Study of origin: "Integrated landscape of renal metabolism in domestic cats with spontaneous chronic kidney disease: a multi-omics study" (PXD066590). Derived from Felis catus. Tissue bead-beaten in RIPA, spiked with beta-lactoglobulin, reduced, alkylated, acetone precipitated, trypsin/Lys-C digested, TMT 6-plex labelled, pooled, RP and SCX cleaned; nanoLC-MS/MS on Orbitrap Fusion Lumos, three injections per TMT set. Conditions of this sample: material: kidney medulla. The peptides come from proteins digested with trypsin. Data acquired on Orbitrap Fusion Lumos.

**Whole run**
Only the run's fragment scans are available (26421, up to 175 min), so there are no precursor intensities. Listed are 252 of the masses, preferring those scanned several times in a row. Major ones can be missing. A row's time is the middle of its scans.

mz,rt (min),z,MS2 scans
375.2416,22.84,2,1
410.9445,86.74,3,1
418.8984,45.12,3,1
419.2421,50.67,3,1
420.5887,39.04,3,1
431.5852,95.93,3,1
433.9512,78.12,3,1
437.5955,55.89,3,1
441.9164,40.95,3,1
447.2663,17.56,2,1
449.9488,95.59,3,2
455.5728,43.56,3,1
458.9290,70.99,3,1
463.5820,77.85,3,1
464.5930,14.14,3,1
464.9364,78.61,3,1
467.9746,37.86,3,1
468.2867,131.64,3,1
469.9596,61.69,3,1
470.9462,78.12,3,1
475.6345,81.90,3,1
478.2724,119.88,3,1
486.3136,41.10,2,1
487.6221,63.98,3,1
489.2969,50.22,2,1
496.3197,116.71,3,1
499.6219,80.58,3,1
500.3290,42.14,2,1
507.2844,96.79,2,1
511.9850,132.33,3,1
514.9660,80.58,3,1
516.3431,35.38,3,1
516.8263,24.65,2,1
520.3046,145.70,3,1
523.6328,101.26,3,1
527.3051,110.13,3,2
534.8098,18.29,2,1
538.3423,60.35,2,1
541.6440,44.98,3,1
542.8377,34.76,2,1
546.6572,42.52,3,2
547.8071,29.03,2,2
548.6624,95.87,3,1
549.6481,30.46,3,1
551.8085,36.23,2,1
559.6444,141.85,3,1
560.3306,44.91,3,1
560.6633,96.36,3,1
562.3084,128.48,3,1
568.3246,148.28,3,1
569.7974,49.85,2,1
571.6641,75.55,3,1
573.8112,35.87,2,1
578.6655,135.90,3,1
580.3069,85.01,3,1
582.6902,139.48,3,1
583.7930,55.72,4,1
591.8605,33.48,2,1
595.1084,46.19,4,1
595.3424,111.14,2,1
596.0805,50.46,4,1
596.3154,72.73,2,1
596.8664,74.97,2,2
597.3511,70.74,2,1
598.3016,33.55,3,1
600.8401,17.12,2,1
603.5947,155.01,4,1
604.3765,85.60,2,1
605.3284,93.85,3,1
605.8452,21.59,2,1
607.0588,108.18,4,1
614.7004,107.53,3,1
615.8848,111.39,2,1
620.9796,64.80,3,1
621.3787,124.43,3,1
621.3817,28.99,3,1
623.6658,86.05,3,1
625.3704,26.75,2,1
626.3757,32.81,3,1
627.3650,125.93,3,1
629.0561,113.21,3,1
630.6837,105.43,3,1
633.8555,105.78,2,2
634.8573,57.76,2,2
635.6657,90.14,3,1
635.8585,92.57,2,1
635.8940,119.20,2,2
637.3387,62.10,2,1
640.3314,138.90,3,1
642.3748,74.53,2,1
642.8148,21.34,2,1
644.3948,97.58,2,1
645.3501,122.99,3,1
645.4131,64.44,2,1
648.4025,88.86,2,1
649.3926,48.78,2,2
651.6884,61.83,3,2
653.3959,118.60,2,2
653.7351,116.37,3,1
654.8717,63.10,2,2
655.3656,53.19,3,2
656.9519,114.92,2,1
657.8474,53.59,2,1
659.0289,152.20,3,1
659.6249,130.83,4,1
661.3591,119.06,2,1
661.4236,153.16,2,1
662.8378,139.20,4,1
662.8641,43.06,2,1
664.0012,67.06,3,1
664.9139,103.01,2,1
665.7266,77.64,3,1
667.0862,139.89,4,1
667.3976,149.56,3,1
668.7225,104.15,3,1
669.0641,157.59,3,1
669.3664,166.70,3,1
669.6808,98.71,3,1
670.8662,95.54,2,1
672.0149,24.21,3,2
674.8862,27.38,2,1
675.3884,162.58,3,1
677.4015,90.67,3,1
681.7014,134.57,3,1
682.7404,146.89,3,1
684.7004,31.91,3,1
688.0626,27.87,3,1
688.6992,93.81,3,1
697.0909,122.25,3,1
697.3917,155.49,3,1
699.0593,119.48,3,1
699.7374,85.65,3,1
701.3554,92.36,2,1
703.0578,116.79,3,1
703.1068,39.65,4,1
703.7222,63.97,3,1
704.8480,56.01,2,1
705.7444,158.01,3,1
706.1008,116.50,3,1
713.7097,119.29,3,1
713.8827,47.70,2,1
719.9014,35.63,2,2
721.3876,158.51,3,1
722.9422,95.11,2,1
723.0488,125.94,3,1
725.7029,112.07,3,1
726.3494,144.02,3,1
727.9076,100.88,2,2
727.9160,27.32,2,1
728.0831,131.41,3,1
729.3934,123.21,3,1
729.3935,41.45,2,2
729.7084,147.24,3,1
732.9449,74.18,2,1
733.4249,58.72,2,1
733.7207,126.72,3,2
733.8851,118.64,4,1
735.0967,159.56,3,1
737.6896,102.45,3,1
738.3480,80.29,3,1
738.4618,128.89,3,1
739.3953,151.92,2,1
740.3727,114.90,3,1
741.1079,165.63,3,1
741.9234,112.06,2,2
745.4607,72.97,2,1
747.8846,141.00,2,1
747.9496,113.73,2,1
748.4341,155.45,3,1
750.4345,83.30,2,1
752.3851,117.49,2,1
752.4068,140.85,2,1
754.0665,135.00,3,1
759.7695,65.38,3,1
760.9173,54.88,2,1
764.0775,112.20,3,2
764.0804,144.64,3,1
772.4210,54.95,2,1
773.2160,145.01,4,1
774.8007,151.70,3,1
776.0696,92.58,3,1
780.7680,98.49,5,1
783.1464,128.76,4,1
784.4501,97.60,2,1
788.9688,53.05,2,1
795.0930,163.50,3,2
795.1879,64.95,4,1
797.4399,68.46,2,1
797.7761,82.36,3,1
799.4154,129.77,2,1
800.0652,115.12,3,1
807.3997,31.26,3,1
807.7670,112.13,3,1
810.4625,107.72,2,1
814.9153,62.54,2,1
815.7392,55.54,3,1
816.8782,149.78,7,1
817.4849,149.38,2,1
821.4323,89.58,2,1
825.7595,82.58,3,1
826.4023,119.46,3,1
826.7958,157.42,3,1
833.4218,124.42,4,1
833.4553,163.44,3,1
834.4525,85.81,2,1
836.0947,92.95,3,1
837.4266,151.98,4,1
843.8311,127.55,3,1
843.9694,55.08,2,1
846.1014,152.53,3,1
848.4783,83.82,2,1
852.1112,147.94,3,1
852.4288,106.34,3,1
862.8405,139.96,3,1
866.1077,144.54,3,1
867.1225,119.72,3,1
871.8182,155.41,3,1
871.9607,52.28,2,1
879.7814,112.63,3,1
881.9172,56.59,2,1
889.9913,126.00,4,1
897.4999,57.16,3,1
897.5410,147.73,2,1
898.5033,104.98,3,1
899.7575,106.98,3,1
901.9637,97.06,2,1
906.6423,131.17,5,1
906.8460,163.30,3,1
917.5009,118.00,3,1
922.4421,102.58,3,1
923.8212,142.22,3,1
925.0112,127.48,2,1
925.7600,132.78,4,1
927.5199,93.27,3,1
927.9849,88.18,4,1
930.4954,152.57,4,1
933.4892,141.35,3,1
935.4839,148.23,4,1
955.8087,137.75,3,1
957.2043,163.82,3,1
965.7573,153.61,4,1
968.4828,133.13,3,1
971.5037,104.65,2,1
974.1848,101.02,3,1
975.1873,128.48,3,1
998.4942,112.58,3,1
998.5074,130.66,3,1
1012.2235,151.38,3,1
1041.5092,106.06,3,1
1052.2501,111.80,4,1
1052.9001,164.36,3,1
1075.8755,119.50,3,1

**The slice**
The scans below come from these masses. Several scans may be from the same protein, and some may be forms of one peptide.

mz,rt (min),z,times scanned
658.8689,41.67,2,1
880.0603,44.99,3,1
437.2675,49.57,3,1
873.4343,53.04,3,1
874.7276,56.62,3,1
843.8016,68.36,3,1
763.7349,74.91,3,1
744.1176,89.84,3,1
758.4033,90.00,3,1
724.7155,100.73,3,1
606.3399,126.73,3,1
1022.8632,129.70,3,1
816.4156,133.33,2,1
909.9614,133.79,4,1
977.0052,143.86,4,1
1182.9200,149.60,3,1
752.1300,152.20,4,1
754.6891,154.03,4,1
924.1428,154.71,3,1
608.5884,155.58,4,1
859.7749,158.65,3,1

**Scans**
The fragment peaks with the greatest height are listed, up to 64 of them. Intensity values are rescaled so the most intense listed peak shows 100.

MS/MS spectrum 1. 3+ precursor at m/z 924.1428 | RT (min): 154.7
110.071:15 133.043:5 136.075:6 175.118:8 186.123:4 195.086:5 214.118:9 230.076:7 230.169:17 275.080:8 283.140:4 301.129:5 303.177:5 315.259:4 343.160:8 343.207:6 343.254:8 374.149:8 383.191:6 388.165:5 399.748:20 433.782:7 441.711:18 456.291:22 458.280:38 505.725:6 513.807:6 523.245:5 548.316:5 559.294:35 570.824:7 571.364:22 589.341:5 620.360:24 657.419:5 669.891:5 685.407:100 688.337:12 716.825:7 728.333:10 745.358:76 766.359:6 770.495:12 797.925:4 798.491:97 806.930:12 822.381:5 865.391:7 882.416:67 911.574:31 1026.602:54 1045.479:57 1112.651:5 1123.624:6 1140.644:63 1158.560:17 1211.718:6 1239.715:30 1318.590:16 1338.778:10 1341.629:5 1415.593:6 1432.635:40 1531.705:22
What each peak is: 175.118: y1 | 303.177: y2 | 559.294: y5 | 688.337: y6 | 745.358: y7 | 882.416: y8 | 441.711: y8++ | 1045.479: y9 | 523.245: y9++ | 1158.560: y10 | 1318.590: y11 | 1432.635: y12 | 716.825: y12++ | 1531.705: y13 | 766.359: y13++ | 343.254: b1 | 458.280: b2 | 571.364: b3 | 685.407: b4 | 798.491: b5 | 911.574: b6 | 1026.602: b7 | 1140.644: b8 | 1239.715: b9 | 1338.778: b10 | 728.333: y7-NH3 | 865.391: y8-NH3 | 1123.624: b8-NH3 | 315.259: a1 | 770.495: a5 | 1112.651: a8 | 1211.718: a9 | 186.123: internal NV-CO | 195.086: internal HG | 214.118: internal NV | 230.076: internal DN | 275.080: internal NC[+57.0215] | 301.129: internal YH | 343.160: internal DIN | 374.149: internal VNC[+57.0215] | 388.165: internal NC[+57.0215]L | 110.071: imm(H) | 133.043: imm(C(cam)) | 136.075: imm(Y) | 230.169: cleaved tag
Ranking: {"[+229.1629]-LDINLLDNVVNC[+57.0215]LYHGEGAQQR": "99%"}

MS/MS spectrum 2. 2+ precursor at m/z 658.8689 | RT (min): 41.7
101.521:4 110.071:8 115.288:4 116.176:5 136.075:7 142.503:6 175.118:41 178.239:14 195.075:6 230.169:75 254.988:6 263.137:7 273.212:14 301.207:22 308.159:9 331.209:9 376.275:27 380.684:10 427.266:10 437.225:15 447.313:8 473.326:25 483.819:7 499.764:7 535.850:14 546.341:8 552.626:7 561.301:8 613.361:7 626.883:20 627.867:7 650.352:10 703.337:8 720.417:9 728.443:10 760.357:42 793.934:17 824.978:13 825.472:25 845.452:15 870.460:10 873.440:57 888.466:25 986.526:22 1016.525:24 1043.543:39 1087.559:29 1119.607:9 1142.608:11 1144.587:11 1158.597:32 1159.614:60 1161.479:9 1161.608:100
What each peak is: 175.118: y1 | 331.209: y3 | 728.443: y8 | 888.466: y9 | 1016.525: y10 | 301.207: b1 | 703.337: b5 | 760.357: b6 | 873.440: b7 | 986.526: b8 | 1043.543: b9 | 1142.608: b10 | 427.266: y4-NH3 | 273.212: a1 | 561.301: a3 | 845.452: a7 | 650.352: prec-NH3++ | 230.169: cleaved tag
Ranking: {"[+229.1629]-AQC[+57.0215]GGGLLGVR": "99%"}

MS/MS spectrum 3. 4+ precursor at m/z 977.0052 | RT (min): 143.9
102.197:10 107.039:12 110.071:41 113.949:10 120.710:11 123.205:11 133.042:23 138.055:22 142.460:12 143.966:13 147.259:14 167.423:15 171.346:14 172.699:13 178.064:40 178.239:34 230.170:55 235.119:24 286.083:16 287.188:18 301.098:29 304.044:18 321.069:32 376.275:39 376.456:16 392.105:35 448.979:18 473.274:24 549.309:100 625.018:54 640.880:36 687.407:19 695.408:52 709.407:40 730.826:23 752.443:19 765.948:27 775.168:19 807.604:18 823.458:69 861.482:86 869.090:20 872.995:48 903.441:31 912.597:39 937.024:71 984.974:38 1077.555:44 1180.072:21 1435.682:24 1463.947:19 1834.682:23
What each peak is: 861.482: y7 | 1077.555: y9 | 1435.682: y12 | 640.880: b7++ | 709.407: b8++ | 473.274: b8+++ | 765.948: b9++ | 823.458: b10++ | 549.309: b10+++ | 872.995: b11++ | 937.024: b12++ | 625.018: b12+++ | 110.071: imm(H) | 133.042: imm(C(cam)) | 230.170: cleaved tag
Ranking: {"[+229.1629]-K[+229.1629]TVC[+57.0215]IYGHLDVQPAALEDGWDSEPFTLVER isolated at M+1": "90%"}

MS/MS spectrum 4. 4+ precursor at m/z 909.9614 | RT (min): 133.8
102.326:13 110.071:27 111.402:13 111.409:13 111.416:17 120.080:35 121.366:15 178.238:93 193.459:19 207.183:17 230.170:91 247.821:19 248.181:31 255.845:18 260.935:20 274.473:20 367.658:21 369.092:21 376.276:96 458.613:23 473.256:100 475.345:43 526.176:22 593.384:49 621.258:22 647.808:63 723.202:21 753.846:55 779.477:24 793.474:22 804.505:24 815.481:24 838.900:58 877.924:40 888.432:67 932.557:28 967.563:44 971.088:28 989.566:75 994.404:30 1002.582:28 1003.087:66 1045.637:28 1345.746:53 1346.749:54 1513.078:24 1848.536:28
What each peak is: 376.276: y1 | 475.345: y2 | 804.505: y5 | 932.557: y6 | 1045.637: y7 | 647.808: b11++ | 753.846: b13++ | 838.900: b15++ | 888.432: b16++ | 110.071: imm(H) | 230.170: cleaved tag
Ranking: {"[+229.1629]-APDAGGC[+57.0215]LHADPDLGVLC[+57.0215]PTGC[+57.0215]QLQDTLVK[+229.1629]": "90%"}

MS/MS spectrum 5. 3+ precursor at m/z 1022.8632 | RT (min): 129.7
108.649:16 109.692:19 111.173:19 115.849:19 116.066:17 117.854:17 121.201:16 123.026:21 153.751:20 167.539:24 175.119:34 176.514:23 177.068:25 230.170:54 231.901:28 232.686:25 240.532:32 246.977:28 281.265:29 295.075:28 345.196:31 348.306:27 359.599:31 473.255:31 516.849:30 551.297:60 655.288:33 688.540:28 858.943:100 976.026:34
What each peak is: 175.119: y1 | 551.297: y5 | 976.026: y15++ | 345.196: b1 | 473.255: b2 | 858.943: b12++ | 230.170: cleaved tag
Ranking: {"[+229.1629]-DQASAAENVK[+229.1629]EDIVTEQIDFSAAR isolated at M+1": "85%"}

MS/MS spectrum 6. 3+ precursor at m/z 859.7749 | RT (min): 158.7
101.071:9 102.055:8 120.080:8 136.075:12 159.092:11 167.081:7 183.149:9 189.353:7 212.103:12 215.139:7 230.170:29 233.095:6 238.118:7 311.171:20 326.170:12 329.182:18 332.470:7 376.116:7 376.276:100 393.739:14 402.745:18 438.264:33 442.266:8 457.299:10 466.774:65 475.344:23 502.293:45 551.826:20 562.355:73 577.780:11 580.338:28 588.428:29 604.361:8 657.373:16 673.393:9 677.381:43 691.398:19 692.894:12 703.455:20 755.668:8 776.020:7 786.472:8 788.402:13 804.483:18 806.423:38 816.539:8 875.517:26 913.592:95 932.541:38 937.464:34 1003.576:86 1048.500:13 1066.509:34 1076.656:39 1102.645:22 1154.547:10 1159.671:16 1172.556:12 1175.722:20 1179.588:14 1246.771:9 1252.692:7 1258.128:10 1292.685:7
What each peak is: 376.276: y1 | 562.355: y2 | 677.381: y3 | 806.423: y4 | 937.464: y5 | 1066.509: y6 | 1179.588: y7 | 1292.685: y8 | 329.182: b3 | 442.266: b4 | 788.402: b7 | 1172.556: b11 | 1048.500: y6-H2O | 311.171: b3-H2O | 1154.547: b11-H2O | 376.116: internal MED | 101.071: imm(Q) | 102.055: imm(E) | 159.092: imm(W) | 230.170: cleaved tag
Ranking: {"ISQLTNMGPTELLIEMEDWK[+229.1629]": "99%"}

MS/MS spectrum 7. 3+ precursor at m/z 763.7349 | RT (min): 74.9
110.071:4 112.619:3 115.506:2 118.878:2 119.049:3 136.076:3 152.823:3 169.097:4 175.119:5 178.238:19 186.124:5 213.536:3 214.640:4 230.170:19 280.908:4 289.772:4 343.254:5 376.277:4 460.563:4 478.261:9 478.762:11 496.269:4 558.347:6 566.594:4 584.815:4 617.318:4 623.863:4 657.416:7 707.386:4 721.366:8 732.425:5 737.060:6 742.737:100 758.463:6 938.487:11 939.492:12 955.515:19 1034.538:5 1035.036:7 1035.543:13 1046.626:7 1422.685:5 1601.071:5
What each peak is: 175.119: y1 | 214.640: y3++ | 955.515: y8 | 478.261: y8++ | 584.815: y10++ | 343.254: b1 | 558.347: b3 | 657.416: b4 | 758.463: b5 | 938.487: y8-NH3 | 230.170: cleaved tag | 478.762: y8++ isotope | 939.492: y8-NH3 isotope
Ranking: {"[+229.1629]-IQSVTM[+15.9949]SENVPAMVERPR": "90%"}

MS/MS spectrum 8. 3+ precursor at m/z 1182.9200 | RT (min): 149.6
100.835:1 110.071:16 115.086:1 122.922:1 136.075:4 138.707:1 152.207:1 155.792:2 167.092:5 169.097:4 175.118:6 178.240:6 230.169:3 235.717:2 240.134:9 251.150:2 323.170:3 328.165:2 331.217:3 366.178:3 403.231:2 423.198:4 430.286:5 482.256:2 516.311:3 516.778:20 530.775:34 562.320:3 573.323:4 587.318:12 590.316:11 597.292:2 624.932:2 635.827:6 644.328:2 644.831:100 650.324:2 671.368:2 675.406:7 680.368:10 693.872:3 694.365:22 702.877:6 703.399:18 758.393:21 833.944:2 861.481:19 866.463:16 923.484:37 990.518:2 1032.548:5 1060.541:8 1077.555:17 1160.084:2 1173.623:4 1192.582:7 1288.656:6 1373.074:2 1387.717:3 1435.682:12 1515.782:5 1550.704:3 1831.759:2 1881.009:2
What each peak is: 175.118: y1 | 403.231: y3 | 516.311: y4 | 861.481: y7 | 990.518: y8 | 1077.555: y9 | 1192.582: y10 | 1435.682: y12 | 1550.704: y13 | 331.217: b1 | 430.286: b2 | 590.316: b3 | 703.399: b4 | 866.463: b5 | 923.484: b6 | 1060.541: b7 | 530.775: b7++ | 1173.623: b8 | 587.318: b8++ | 1288.656: b9 | 644.831: b9++ | 1387.717: b10 | 694.365: b10++ | 1515.782: b11 | 758.393: b11++ | 635.827: b9-H2O++ | 562.320: a3 | 675.406: a4 | 1032.548: a7 | 169.097: internal PA | 240.134: internal PAA | 251.150: internal HL | 366.178: internal HLD | 423.198: internal GHLD | 110.071: imm(H) | 136.075: imm(Y) | 230.169: cleaved tag
Ranking: {"[+229.1629]-TVC[+57.0215]IYGHLDVQPAALEDGWDSEPFTLVER": "99%"}

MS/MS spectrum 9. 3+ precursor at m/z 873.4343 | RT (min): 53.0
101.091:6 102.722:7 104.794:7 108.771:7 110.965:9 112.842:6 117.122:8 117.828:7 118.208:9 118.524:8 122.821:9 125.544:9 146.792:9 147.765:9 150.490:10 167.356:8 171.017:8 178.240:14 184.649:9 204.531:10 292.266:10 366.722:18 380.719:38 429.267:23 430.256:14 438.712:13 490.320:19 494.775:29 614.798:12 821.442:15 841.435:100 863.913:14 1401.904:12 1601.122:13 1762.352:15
What each peak is: 490.320: y3 | 821.442: y6 | 429.267: b2 | 380.719: b5++ | 430.256: b6++ | 494.775: b7++ | 863.913: b14++
Ranking: {"[+229.1629]-QAPPHVEFSTSNSDAMAEGGK[+229.1629]": "90%"}

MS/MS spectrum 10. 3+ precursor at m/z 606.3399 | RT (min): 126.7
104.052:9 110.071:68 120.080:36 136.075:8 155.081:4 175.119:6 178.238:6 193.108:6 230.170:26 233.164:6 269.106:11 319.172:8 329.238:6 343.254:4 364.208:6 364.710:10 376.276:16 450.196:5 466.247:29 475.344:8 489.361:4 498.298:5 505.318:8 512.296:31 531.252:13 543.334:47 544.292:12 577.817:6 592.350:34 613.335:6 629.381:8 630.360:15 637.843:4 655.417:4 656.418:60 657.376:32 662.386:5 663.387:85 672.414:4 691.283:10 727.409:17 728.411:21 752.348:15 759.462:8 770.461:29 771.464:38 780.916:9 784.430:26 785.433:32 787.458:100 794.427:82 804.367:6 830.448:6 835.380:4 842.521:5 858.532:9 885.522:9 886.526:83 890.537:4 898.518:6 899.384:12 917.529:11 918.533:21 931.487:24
What each peak is: none
Ranking: no confident match

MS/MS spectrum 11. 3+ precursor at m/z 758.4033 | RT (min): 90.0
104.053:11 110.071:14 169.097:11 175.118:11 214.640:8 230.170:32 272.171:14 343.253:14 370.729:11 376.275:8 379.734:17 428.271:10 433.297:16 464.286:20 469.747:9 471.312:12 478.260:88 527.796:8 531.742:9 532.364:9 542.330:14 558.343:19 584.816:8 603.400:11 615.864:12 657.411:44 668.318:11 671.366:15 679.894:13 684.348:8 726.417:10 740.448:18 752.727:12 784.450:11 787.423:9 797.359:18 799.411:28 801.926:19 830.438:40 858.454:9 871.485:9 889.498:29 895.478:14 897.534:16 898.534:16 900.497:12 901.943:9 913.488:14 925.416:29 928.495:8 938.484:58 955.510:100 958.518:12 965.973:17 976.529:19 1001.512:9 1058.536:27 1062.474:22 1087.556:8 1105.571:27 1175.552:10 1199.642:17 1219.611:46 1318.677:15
Relative to scan 7, this peptide measures about 15.99 Da lighter. The peaks in common include that scan's b1, b3, b4, y1, y3++, y8, y8++ and y10++.
What each peak is: 175.118: y1 | 272.171: y2 | 428.271: y3 | 214.640: y3++ | 787.423: y6 | 858.454: y7 | 955.510: y8 | 478.260: y8++ | 527.796: y9++ | 584.816: y10++ | 901.943: y16++ | 965.973: y17++ | 343.253: b1 | 471.312: b2 | 558.343: b3 | 657.411: b4 | 889.498: b6 | 976.529: b7 | 1105.571: b8 | 1219.611: b9 | 1318.677: b10 | 1001.512: b16++ | 938.484: y8-NH3 | 469.747: y8-NH3++ | 740.448: b5-H2O | 871.485: b6-H2O | 958.518: b7-H2O | 1087.556: b8-H2O | 752.727: prec-NH3+++ | 169.097: internal PA | 684.348: internal PAMVER | 104.053: imm(M) | 230.170: cleaved tag
Ranking: {"[+229.1629]-IQSVTMSENVPAMVERPR": "99%"}

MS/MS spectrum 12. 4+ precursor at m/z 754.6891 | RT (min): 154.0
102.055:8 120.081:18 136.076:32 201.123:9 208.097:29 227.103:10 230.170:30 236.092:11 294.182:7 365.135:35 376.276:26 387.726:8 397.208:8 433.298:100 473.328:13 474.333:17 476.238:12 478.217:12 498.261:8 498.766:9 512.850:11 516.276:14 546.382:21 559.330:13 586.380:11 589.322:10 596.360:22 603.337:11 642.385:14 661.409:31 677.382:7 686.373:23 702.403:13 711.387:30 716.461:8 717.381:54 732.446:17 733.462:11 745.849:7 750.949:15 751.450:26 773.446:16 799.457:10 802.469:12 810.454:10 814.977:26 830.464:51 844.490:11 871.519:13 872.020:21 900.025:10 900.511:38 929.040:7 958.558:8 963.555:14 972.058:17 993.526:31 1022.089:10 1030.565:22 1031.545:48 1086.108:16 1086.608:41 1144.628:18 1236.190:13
What each peak is: 376.276: y1 | 433.298: y2 | 546.382: y3 | 661.409: y4 | 732.446: y5 | 603.337: b3 | 702.403: b4 | 773.446: b5 | 750.949: b10++ | 814.977: b11++ | 871.519: b12++ | 900.025: b13++ | 972.058: b15++ | 1086.108: b17++ | 586.380: internal DIK[+229.1629] | 102.055: imm(E) | 230.170: cleaved tag | 751.450: b10++ isotope | 872.020: b12++ isotope | 1086.608: b17++ isotope
Ranking: {"[+229.1629]-MLEVAAADIK[+229.1629]QLGGSVELADIGK[+229.1629]": "99%"}

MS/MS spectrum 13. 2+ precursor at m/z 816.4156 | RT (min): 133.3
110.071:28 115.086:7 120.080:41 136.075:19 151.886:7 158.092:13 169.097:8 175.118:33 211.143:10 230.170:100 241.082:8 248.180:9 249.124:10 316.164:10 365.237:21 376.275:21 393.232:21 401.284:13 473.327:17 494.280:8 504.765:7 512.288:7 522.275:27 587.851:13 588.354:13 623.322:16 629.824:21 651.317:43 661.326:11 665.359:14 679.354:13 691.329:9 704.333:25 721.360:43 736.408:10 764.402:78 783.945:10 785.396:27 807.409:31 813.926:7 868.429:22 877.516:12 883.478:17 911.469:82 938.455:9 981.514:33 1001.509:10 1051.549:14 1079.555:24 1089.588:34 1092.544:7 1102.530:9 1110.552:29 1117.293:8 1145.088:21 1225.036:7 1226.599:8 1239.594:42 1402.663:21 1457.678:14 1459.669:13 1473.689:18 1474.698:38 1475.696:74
What each peak is: 175.118: y1 | 721.360: y7 | 868.429: y8 | 981.514: y9 | 1110.552: y10 | 1239.594: y11 | 393.232: b1 | 522.275: b2 | 651.317: b3 | 764.402: b4 | 911.469: b5 | 1079.555: b7 | 158.092: y1-NH3 | 704.333: y7-NH3 | 1092.544: y10-H2O | 365.237: a1 | 494.280: a2 | 623.322: a3 | 736.408: a4 | 883.478: a5 | 807.409: prec-H2O++ | 169.097: internal PA | 316.164: internal FPA | 120.080: imm(F) | 136.075: imm(Y) | 230.170: cleaved tag
Ranking: {"[+229.1629]-YEELFPAFSGSR": "99%"}

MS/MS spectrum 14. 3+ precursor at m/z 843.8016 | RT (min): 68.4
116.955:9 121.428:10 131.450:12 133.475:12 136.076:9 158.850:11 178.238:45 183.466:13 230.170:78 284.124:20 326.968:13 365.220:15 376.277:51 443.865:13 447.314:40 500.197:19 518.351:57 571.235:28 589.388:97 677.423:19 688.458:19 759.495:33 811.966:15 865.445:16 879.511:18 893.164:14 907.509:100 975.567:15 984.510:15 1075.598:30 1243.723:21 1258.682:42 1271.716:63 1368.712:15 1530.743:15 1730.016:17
What each peak is: 376.277: y1 | 447.314: y2 | 518.351: y3 | 589.388: y4 | 688.458: y5 | 759.495: y6 | 975.567: y8 | 1258.682: y11 | 907.509: b6 | 1075.598: b8 | 1271.716: b10 | 879.511: a6 | 1243.723: a10 | 284.124: internal PGE | 365.220: internal PAPV | 500.197: internal PGESE | 571.235: internal PGESEA | 677.423: internal TFAK[+229.1629] | 230.170: cleaved tag
Ranking: {"TETFAK[+229.1629]PAPVPGESEAVAAAK[+229.1629]": "99%"}

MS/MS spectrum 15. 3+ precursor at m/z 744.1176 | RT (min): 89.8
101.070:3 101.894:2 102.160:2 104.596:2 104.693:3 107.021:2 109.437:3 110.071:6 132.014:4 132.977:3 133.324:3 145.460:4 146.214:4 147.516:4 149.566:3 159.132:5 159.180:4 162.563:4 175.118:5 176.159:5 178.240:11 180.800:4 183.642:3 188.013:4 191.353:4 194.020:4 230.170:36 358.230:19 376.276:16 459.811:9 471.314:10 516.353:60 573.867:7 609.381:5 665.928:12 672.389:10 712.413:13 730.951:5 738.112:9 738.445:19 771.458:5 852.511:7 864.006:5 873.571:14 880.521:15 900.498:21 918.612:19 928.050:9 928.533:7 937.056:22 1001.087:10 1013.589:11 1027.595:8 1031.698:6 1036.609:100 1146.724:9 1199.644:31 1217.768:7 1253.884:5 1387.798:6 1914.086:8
What each peak is: 376.276: y1 | 918.612: y4 | 459.811: y4++ | 1031.698: y5 | 516.353: y5++ | 1146.724: y6 | 573.867: y6++ | 1217.768: y7 | 609.381: y7++ | 665.928: y8++ | 880.521: y13++ | 937.056: y14++ | 358.230: b1 | 471.314: b2 | 672.389: b5 | 771.458: b6 | 900.498: b7 | 1013.589: b8 | 1199.644: b10 | 864.006: b13++ | 738.112: prec-H2O+++ | 738.445: prec-NH3+++ | 101.070: imm(Q) | 230.170: cleaved tag
Ranking: {"[+229.1629]-QLGGSVELADIGK[+229.1629]QK[+229.1629]": "99%"}

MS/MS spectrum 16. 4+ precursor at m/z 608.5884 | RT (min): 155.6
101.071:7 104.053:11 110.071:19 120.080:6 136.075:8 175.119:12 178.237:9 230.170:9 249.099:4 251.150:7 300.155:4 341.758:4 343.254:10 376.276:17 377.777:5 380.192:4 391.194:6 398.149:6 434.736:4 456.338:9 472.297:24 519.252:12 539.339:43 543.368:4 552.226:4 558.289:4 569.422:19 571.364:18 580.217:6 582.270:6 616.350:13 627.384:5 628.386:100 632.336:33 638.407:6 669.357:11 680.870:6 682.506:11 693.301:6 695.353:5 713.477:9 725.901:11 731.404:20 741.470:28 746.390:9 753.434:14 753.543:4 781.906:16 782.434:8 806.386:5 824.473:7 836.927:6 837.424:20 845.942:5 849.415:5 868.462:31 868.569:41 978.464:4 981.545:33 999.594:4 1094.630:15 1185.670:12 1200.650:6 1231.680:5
What each peak is: 175.119: y1 | 391.194: y3 | 519.252: y4 | 632.336: y5 | 731.404: y6 | 868.462: y7 | 434.736: y7++ | 981.545: y8 | 1094.630: y9 | 1231.680: y10 | 616.350: y10++ | 680.870: y11++ | 746.390: y12++ | 781.906: y13++ | 845.942: y14++ | 343.254: b1 | 472.297: b2 | 571.364: b3 | 628.386: b4 | 741.470: b5 | 1200.650: b9 | 669.357: b10++ | 725.901: b11++ | 782.434: b12++ | 836.927: y14-H2O++ | 837.424: y14-NH3++ | 543.368: a3 | 713.477: a5 | 251.150: internal HL | 380.192: internal EHL | 398.149: internal MEH | 101.071: imm(Q) | 104.053: imm(M) | 110.071: imm(H) | 230.170: cleaved tag
Ranking: {"[+229.1629]-LEVGIQAMEHLIHVLQTDR": "99%"}

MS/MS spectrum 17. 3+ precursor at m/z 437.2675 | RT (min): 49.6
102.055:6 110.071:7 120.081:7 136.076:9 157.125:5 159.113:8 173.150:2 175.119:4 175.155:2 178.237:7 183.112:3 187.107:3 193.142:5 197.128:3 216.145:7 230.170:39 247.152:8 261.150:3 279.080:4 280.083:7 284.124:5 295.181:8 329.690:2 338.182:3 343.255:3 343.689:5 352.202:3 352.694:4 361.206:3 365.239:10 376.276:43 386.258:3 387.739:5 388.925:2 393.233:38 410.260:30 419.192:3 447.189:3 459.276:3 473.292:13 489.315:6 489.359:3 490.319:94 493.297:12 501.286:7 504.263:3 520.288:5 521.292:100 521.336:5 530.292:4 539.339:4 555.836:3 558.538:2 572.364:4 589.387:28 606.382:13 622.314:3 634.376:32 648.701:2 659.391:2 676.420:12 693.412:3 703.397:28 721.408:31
What each peak is: 376.276: y1 | 490.319: y2 | 589.387: y3 | 676.420: y4 | 393.233: b1 | 521.292: b2 | 634.376: b3 | 721.408: b4 | 473.292: y2-NH3 | 572.364: y3-NH3 | 659.391: y4-NH3 | 504.263: b2-NH3 | 703.397: b4-H2O | 365.239: a1 | 493.297: a2 | 606.382: a3 | 693.412: a4 | 159.113: internal SV-CO | 187.107: internal SV | 136.076: imm(Y) | 230.170: cleaved tag
Ranking: {"[+229.1629]-YQLSVNK[+229.1629]": "99%"}

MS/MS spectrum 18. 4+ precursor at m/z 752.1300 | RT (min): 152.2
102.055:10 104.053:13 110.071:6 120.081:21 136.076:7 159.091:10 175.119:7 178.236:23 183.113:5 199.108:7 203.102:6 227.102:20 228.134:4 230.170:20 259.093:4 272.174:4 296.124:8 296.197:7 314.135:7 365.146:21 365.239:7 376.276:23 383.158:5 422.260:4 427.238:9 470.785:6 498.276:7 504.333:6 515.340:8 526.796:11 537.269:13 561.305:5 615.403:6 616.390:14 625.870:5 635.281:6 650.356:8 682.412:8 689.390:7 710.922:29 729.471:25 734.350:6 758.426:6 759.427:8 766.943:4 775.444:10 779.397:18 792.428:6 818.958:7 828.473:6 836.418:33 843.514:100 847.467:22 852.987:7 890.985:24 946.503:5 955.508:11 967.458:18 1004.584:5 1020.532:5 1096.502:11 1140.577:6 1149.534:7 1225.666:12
What each peak is: 376.276: y1 | 625.870: y8++ | 682.412: y9++ | 710.922: y10++ | 775.444: y11++ | 818.958: y12++ | 847.467: y13++ | 890.985: y14++ | 955.508: y15++ | 537.269: b2 | 650.356: b3 | 779.397: b4 | 836.418: b5 | 967.458: b6 | 1096.502: b7 | 946.503: y15-H2O++ | 102.055: imm(E) | 104.053: imm(M) | 120.081: imm(F) | 230.170: cleaved tag
Ranking: {"[+229.1629]-FC[+57.0215]LEGMEESGSEGLEELIFSRK[+229.1629]": "99%"}

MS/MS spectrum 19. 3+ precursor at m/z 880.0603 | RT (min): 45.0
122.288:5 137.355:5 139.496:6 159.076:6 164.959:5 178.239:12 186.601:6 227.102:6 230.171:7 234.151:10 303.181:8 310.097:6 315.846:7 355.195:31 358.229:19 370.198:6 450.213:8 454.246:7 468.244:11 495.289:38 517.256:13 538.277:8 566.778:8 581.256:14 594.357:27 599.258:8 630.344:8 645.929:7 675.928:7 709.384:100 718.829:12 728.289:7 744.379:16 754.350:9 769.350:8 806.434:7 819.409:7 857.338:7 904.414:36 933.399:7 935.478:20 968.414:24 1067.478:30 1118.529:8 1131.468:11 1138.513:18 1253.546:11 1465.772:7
What each peak is: 303.181: y2 | 450.213: y3 | 581.256: y4 | 968.414: y7 | 1131.468: y8 | 358.229: b1 | 495.289: b2 | 594.357: b3 | 709.384: b4 | 355.195: b4++ | 806.434: b5 | 935.478: b6 | 468.244: b6++ | 718.829: b12++ | 754.350: b13++ | 517.256: y4-CH4SO | 630.344: y5-CH4SO | 744.379: y6-CH4SO | 904.414: y7-CH4SO | 1067.478: y8-CH4SO | 1138.513: y9-CH4SO | 1253.546: y10-CH4SO | 538.277: b8-H2O++ | 566.778: b9-H2O++ | 159.076: internal GT | 227.102: internal PE | 230.171: cleaved tag
Ranking: {"[+229.1629]-QHVDPEGTGGNDAYC[+57.0215]NLMM[+15.9949]QR": "95%", "[+229.1629]-QHVDPEGTGGNDAYC[+57.0215]NLM[+15.9949]MQR": "5%"}

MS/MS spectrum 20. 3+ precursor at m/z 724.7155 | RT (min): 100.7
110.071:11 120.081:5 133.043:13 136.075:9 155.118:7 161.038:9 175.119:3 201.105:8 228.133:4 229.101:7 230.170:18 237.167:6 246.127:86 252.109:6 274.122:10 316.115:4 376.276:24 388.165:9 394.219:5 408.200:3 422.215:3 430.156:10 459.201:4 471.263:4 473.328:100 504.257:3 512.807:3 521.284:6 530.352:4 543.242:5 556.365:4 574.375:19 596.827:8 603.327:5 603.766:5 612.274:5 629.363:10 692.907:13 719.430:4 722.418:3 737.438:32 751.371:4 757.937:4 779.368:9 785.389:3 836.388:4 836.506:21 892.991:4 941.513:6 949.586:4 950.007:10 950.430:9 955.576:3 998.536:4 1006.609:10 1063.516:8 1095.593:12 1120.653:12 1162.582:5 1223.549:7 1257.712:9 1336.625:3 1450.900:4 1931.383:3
What each peak is: 376.276: y1 | 473.328: y2 | 237.167: y2++ | 574.375: y3 | 737.438: y4 | 836.506: y5 | 949.586: y6 | 1006.609: y7 | 1120.653: y8 | 1257.712: y9 | 629.363: y9++ | 892.991: y14++ | 950.007: y15++ | 274.122: b2 | 388.165: b3 | 459.201: b4 | 1223.549: b11 | 612.274: b11++ | 1336.625: b12 | 556.365: y3-H2O | 719.430: y4-H2O | 603.766: b11-NH3++ | 133.043: a1 | 246.127: a2 | 228.133: internal IN | 252.109: internal HN | 316.115: internal AED | 408.200: internal VHNG | 422.215: internal HNGI | 430.156: internal NAED | 110.071: imm(H) | 136.075: imm(Y) | 230.170: cleaved tag
Ranking: {"C[+57.0215]INAEDIVHNGIVYTPK[+229.1629]": "99%"}

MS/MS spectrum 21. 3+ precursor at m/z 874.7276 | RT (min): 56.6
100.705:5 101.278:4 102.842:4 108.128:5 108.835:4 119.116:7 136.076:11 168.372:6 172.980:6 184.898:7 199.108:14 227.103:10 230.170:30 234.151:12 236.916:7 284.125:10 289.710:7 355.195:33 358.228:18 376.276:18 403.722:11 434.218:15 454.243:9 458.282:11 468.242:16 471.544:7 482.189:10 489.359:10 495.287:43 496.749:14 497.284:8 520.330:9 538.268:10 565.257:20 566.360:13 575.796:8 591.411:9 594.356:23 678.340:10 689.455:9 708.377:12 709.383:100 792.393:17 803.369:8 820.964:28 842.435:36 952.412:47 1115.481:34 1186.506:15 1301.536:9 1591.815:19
Against scan 19, this peptide measures about 16.00 Da lighter. Recurring here: scan 19's b1, b2, b3, b4, b4++ and b6++. Moved by the same mass: that scan's y3 to 434.218, y4 to 565.257, y7 to 952.412, y8 to 1115.481.
What each peak is: 434.218: y3 | 565.257: y4 | 678.340: y5 | 792.393: y6 | 952.412: y7 | 1115.481: y8 | 1186.506: y9 | 1301.536: y10 | 358.228: b1 | 495.287: b2 | 594.356: b3 | 709.383: b4 | 355.195: b4++ | 403.722: b5++ | 468.242: b6++ | 496.749: b7++ | 538.268: b8-H2O++ | 566.360: a3 | 199.108: internal PE-CO | 227.103: internal PE | 284.125: internal PEG | 136.076: imm(Y) | 230.170: cleaved tag
Ranking: {"[+229.1629]-QHVDPEGTGGNDAYC[+57.0215]NLMMQR": "99%"}

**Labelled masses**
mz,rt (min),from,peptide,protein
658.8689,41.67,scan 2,[+229.1629]-AQC[+57.0215]GGGLLGVR,VCAN
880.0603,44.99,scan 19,[+229.1629]-QHVDPEGTGGNDAYC[+57.0215]NLMM[+15.9949]QR (site uncertain),RNASE4
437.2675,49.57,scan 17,[+229.1629]-YQLSVNK[+229.1629],FGB
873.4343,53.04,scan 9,[+229.1629]-QAPPHVEFSTSNSDAMAEGGK[+229.1629],PALM2AKAP2
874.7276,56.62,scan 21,[+229.1629]-QHVDPEGTGGNDAYC[+57.0215]NLMMQR,RNASE4
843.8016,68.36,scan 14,TETFAK[+229.1629]PAPVPGESEAVAAAK[+229.1629],USO1
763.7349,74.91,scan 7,[+229.1629]-IQSVTM[+15.9949]SENVPAMVERPR,PZP
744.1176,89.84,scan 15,[+229.1629]-QLGGSVELADIGK[+229.1629]QK[+229.1629],CNDP2
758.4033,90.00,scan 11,[+229.1629]-IQSVTMSENVPAMVERPR,PZP
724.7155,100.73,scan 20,C[+57.0215]INAEDIVHNGIVYTPK[+229.1629],PZP
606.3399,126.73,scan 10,not assigned,-
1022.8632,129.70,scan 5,[+229.1629]-DQASAAENVK[+229.1629]EDIVTEQIDFSAAR isolated at M+1,PALM2AKAP2
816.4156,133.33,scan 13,[+229.1629]-YEELFPAFSGSR,NAPA
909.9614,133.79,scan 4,[+229.1629]-APDAGGC[+57.0215]LHADPDLGVLC[+57.0215]PTGC[+57.0215]QLQDTLVK[+229.1629],FGB
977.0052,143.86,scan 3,[+229.1629]-K[+229.1629]TVC[+57.0215]IYGHLDVQPAALEDGWDSEPFTLVER isolated at M+1,CNDP2
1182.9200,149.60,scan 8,[+229.1629]-TVC[+57.0215]IYGHLDVQPAALEDGWDSEPFTLVER,CNDP2
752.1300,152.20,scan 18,[+229.1629]-FC[+57.0215]LEGMEESGSEGLEELIFSRK[+229.1629],CNDP2
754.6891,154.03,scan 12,[+229.1629]-MLEVAAADIK[+229.1629]QLGGSVELADIGK[+229.1629],CNDP2
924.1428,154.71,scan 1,[+229.1629]-LDINLLDNVVNC[+57.0215]LYHGEGAQQR,XPO1
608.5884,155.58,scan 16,[+229.1629]-LEVGIQAMEHLIHVLQTDR,USO1
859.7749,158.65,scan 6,ISQLTNMGPTELLIEMEDWK[+229.1629],FGB

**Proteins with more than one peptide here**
- Scans 3, 8, 12, 15 and 18: 5 peptides of Cytosolic non-specific dipeptidase (CNDP2, A0ABI7X4T6). These scans cover residues 44-68, 92-121 and 160-181 of its 475 residues.
- Scans 4, 6 and 17: 3 peptides of Fibrinogen beta chain (FGB, A0ABI7Z0Z5). These scans cover residues 129-158, 369-388 and 408-414 of its 531 residues.
- Scans 5 and 9: 2 peptides of A-kinase anchor protein 2 C-terminal domain-containing protein (PALM2AKAP2, A0ABI7WIE6). These scans cover residues 573-593 and 762-785 of its 1319 residues.
- Scans 7, 11 and 20: 2 peptides of Pregnancy zone protein-like (PZP, A0ABI7YCX2). These scans cover residues 641-657 and 717-734 of its 1485 residues.
- Scans 14 and 16: 2 peptides of General vesicular transport factor p115 (USO1, A0ABI7X9N0). These scans cover residues 55-73 and 834-854 of its 974 residues.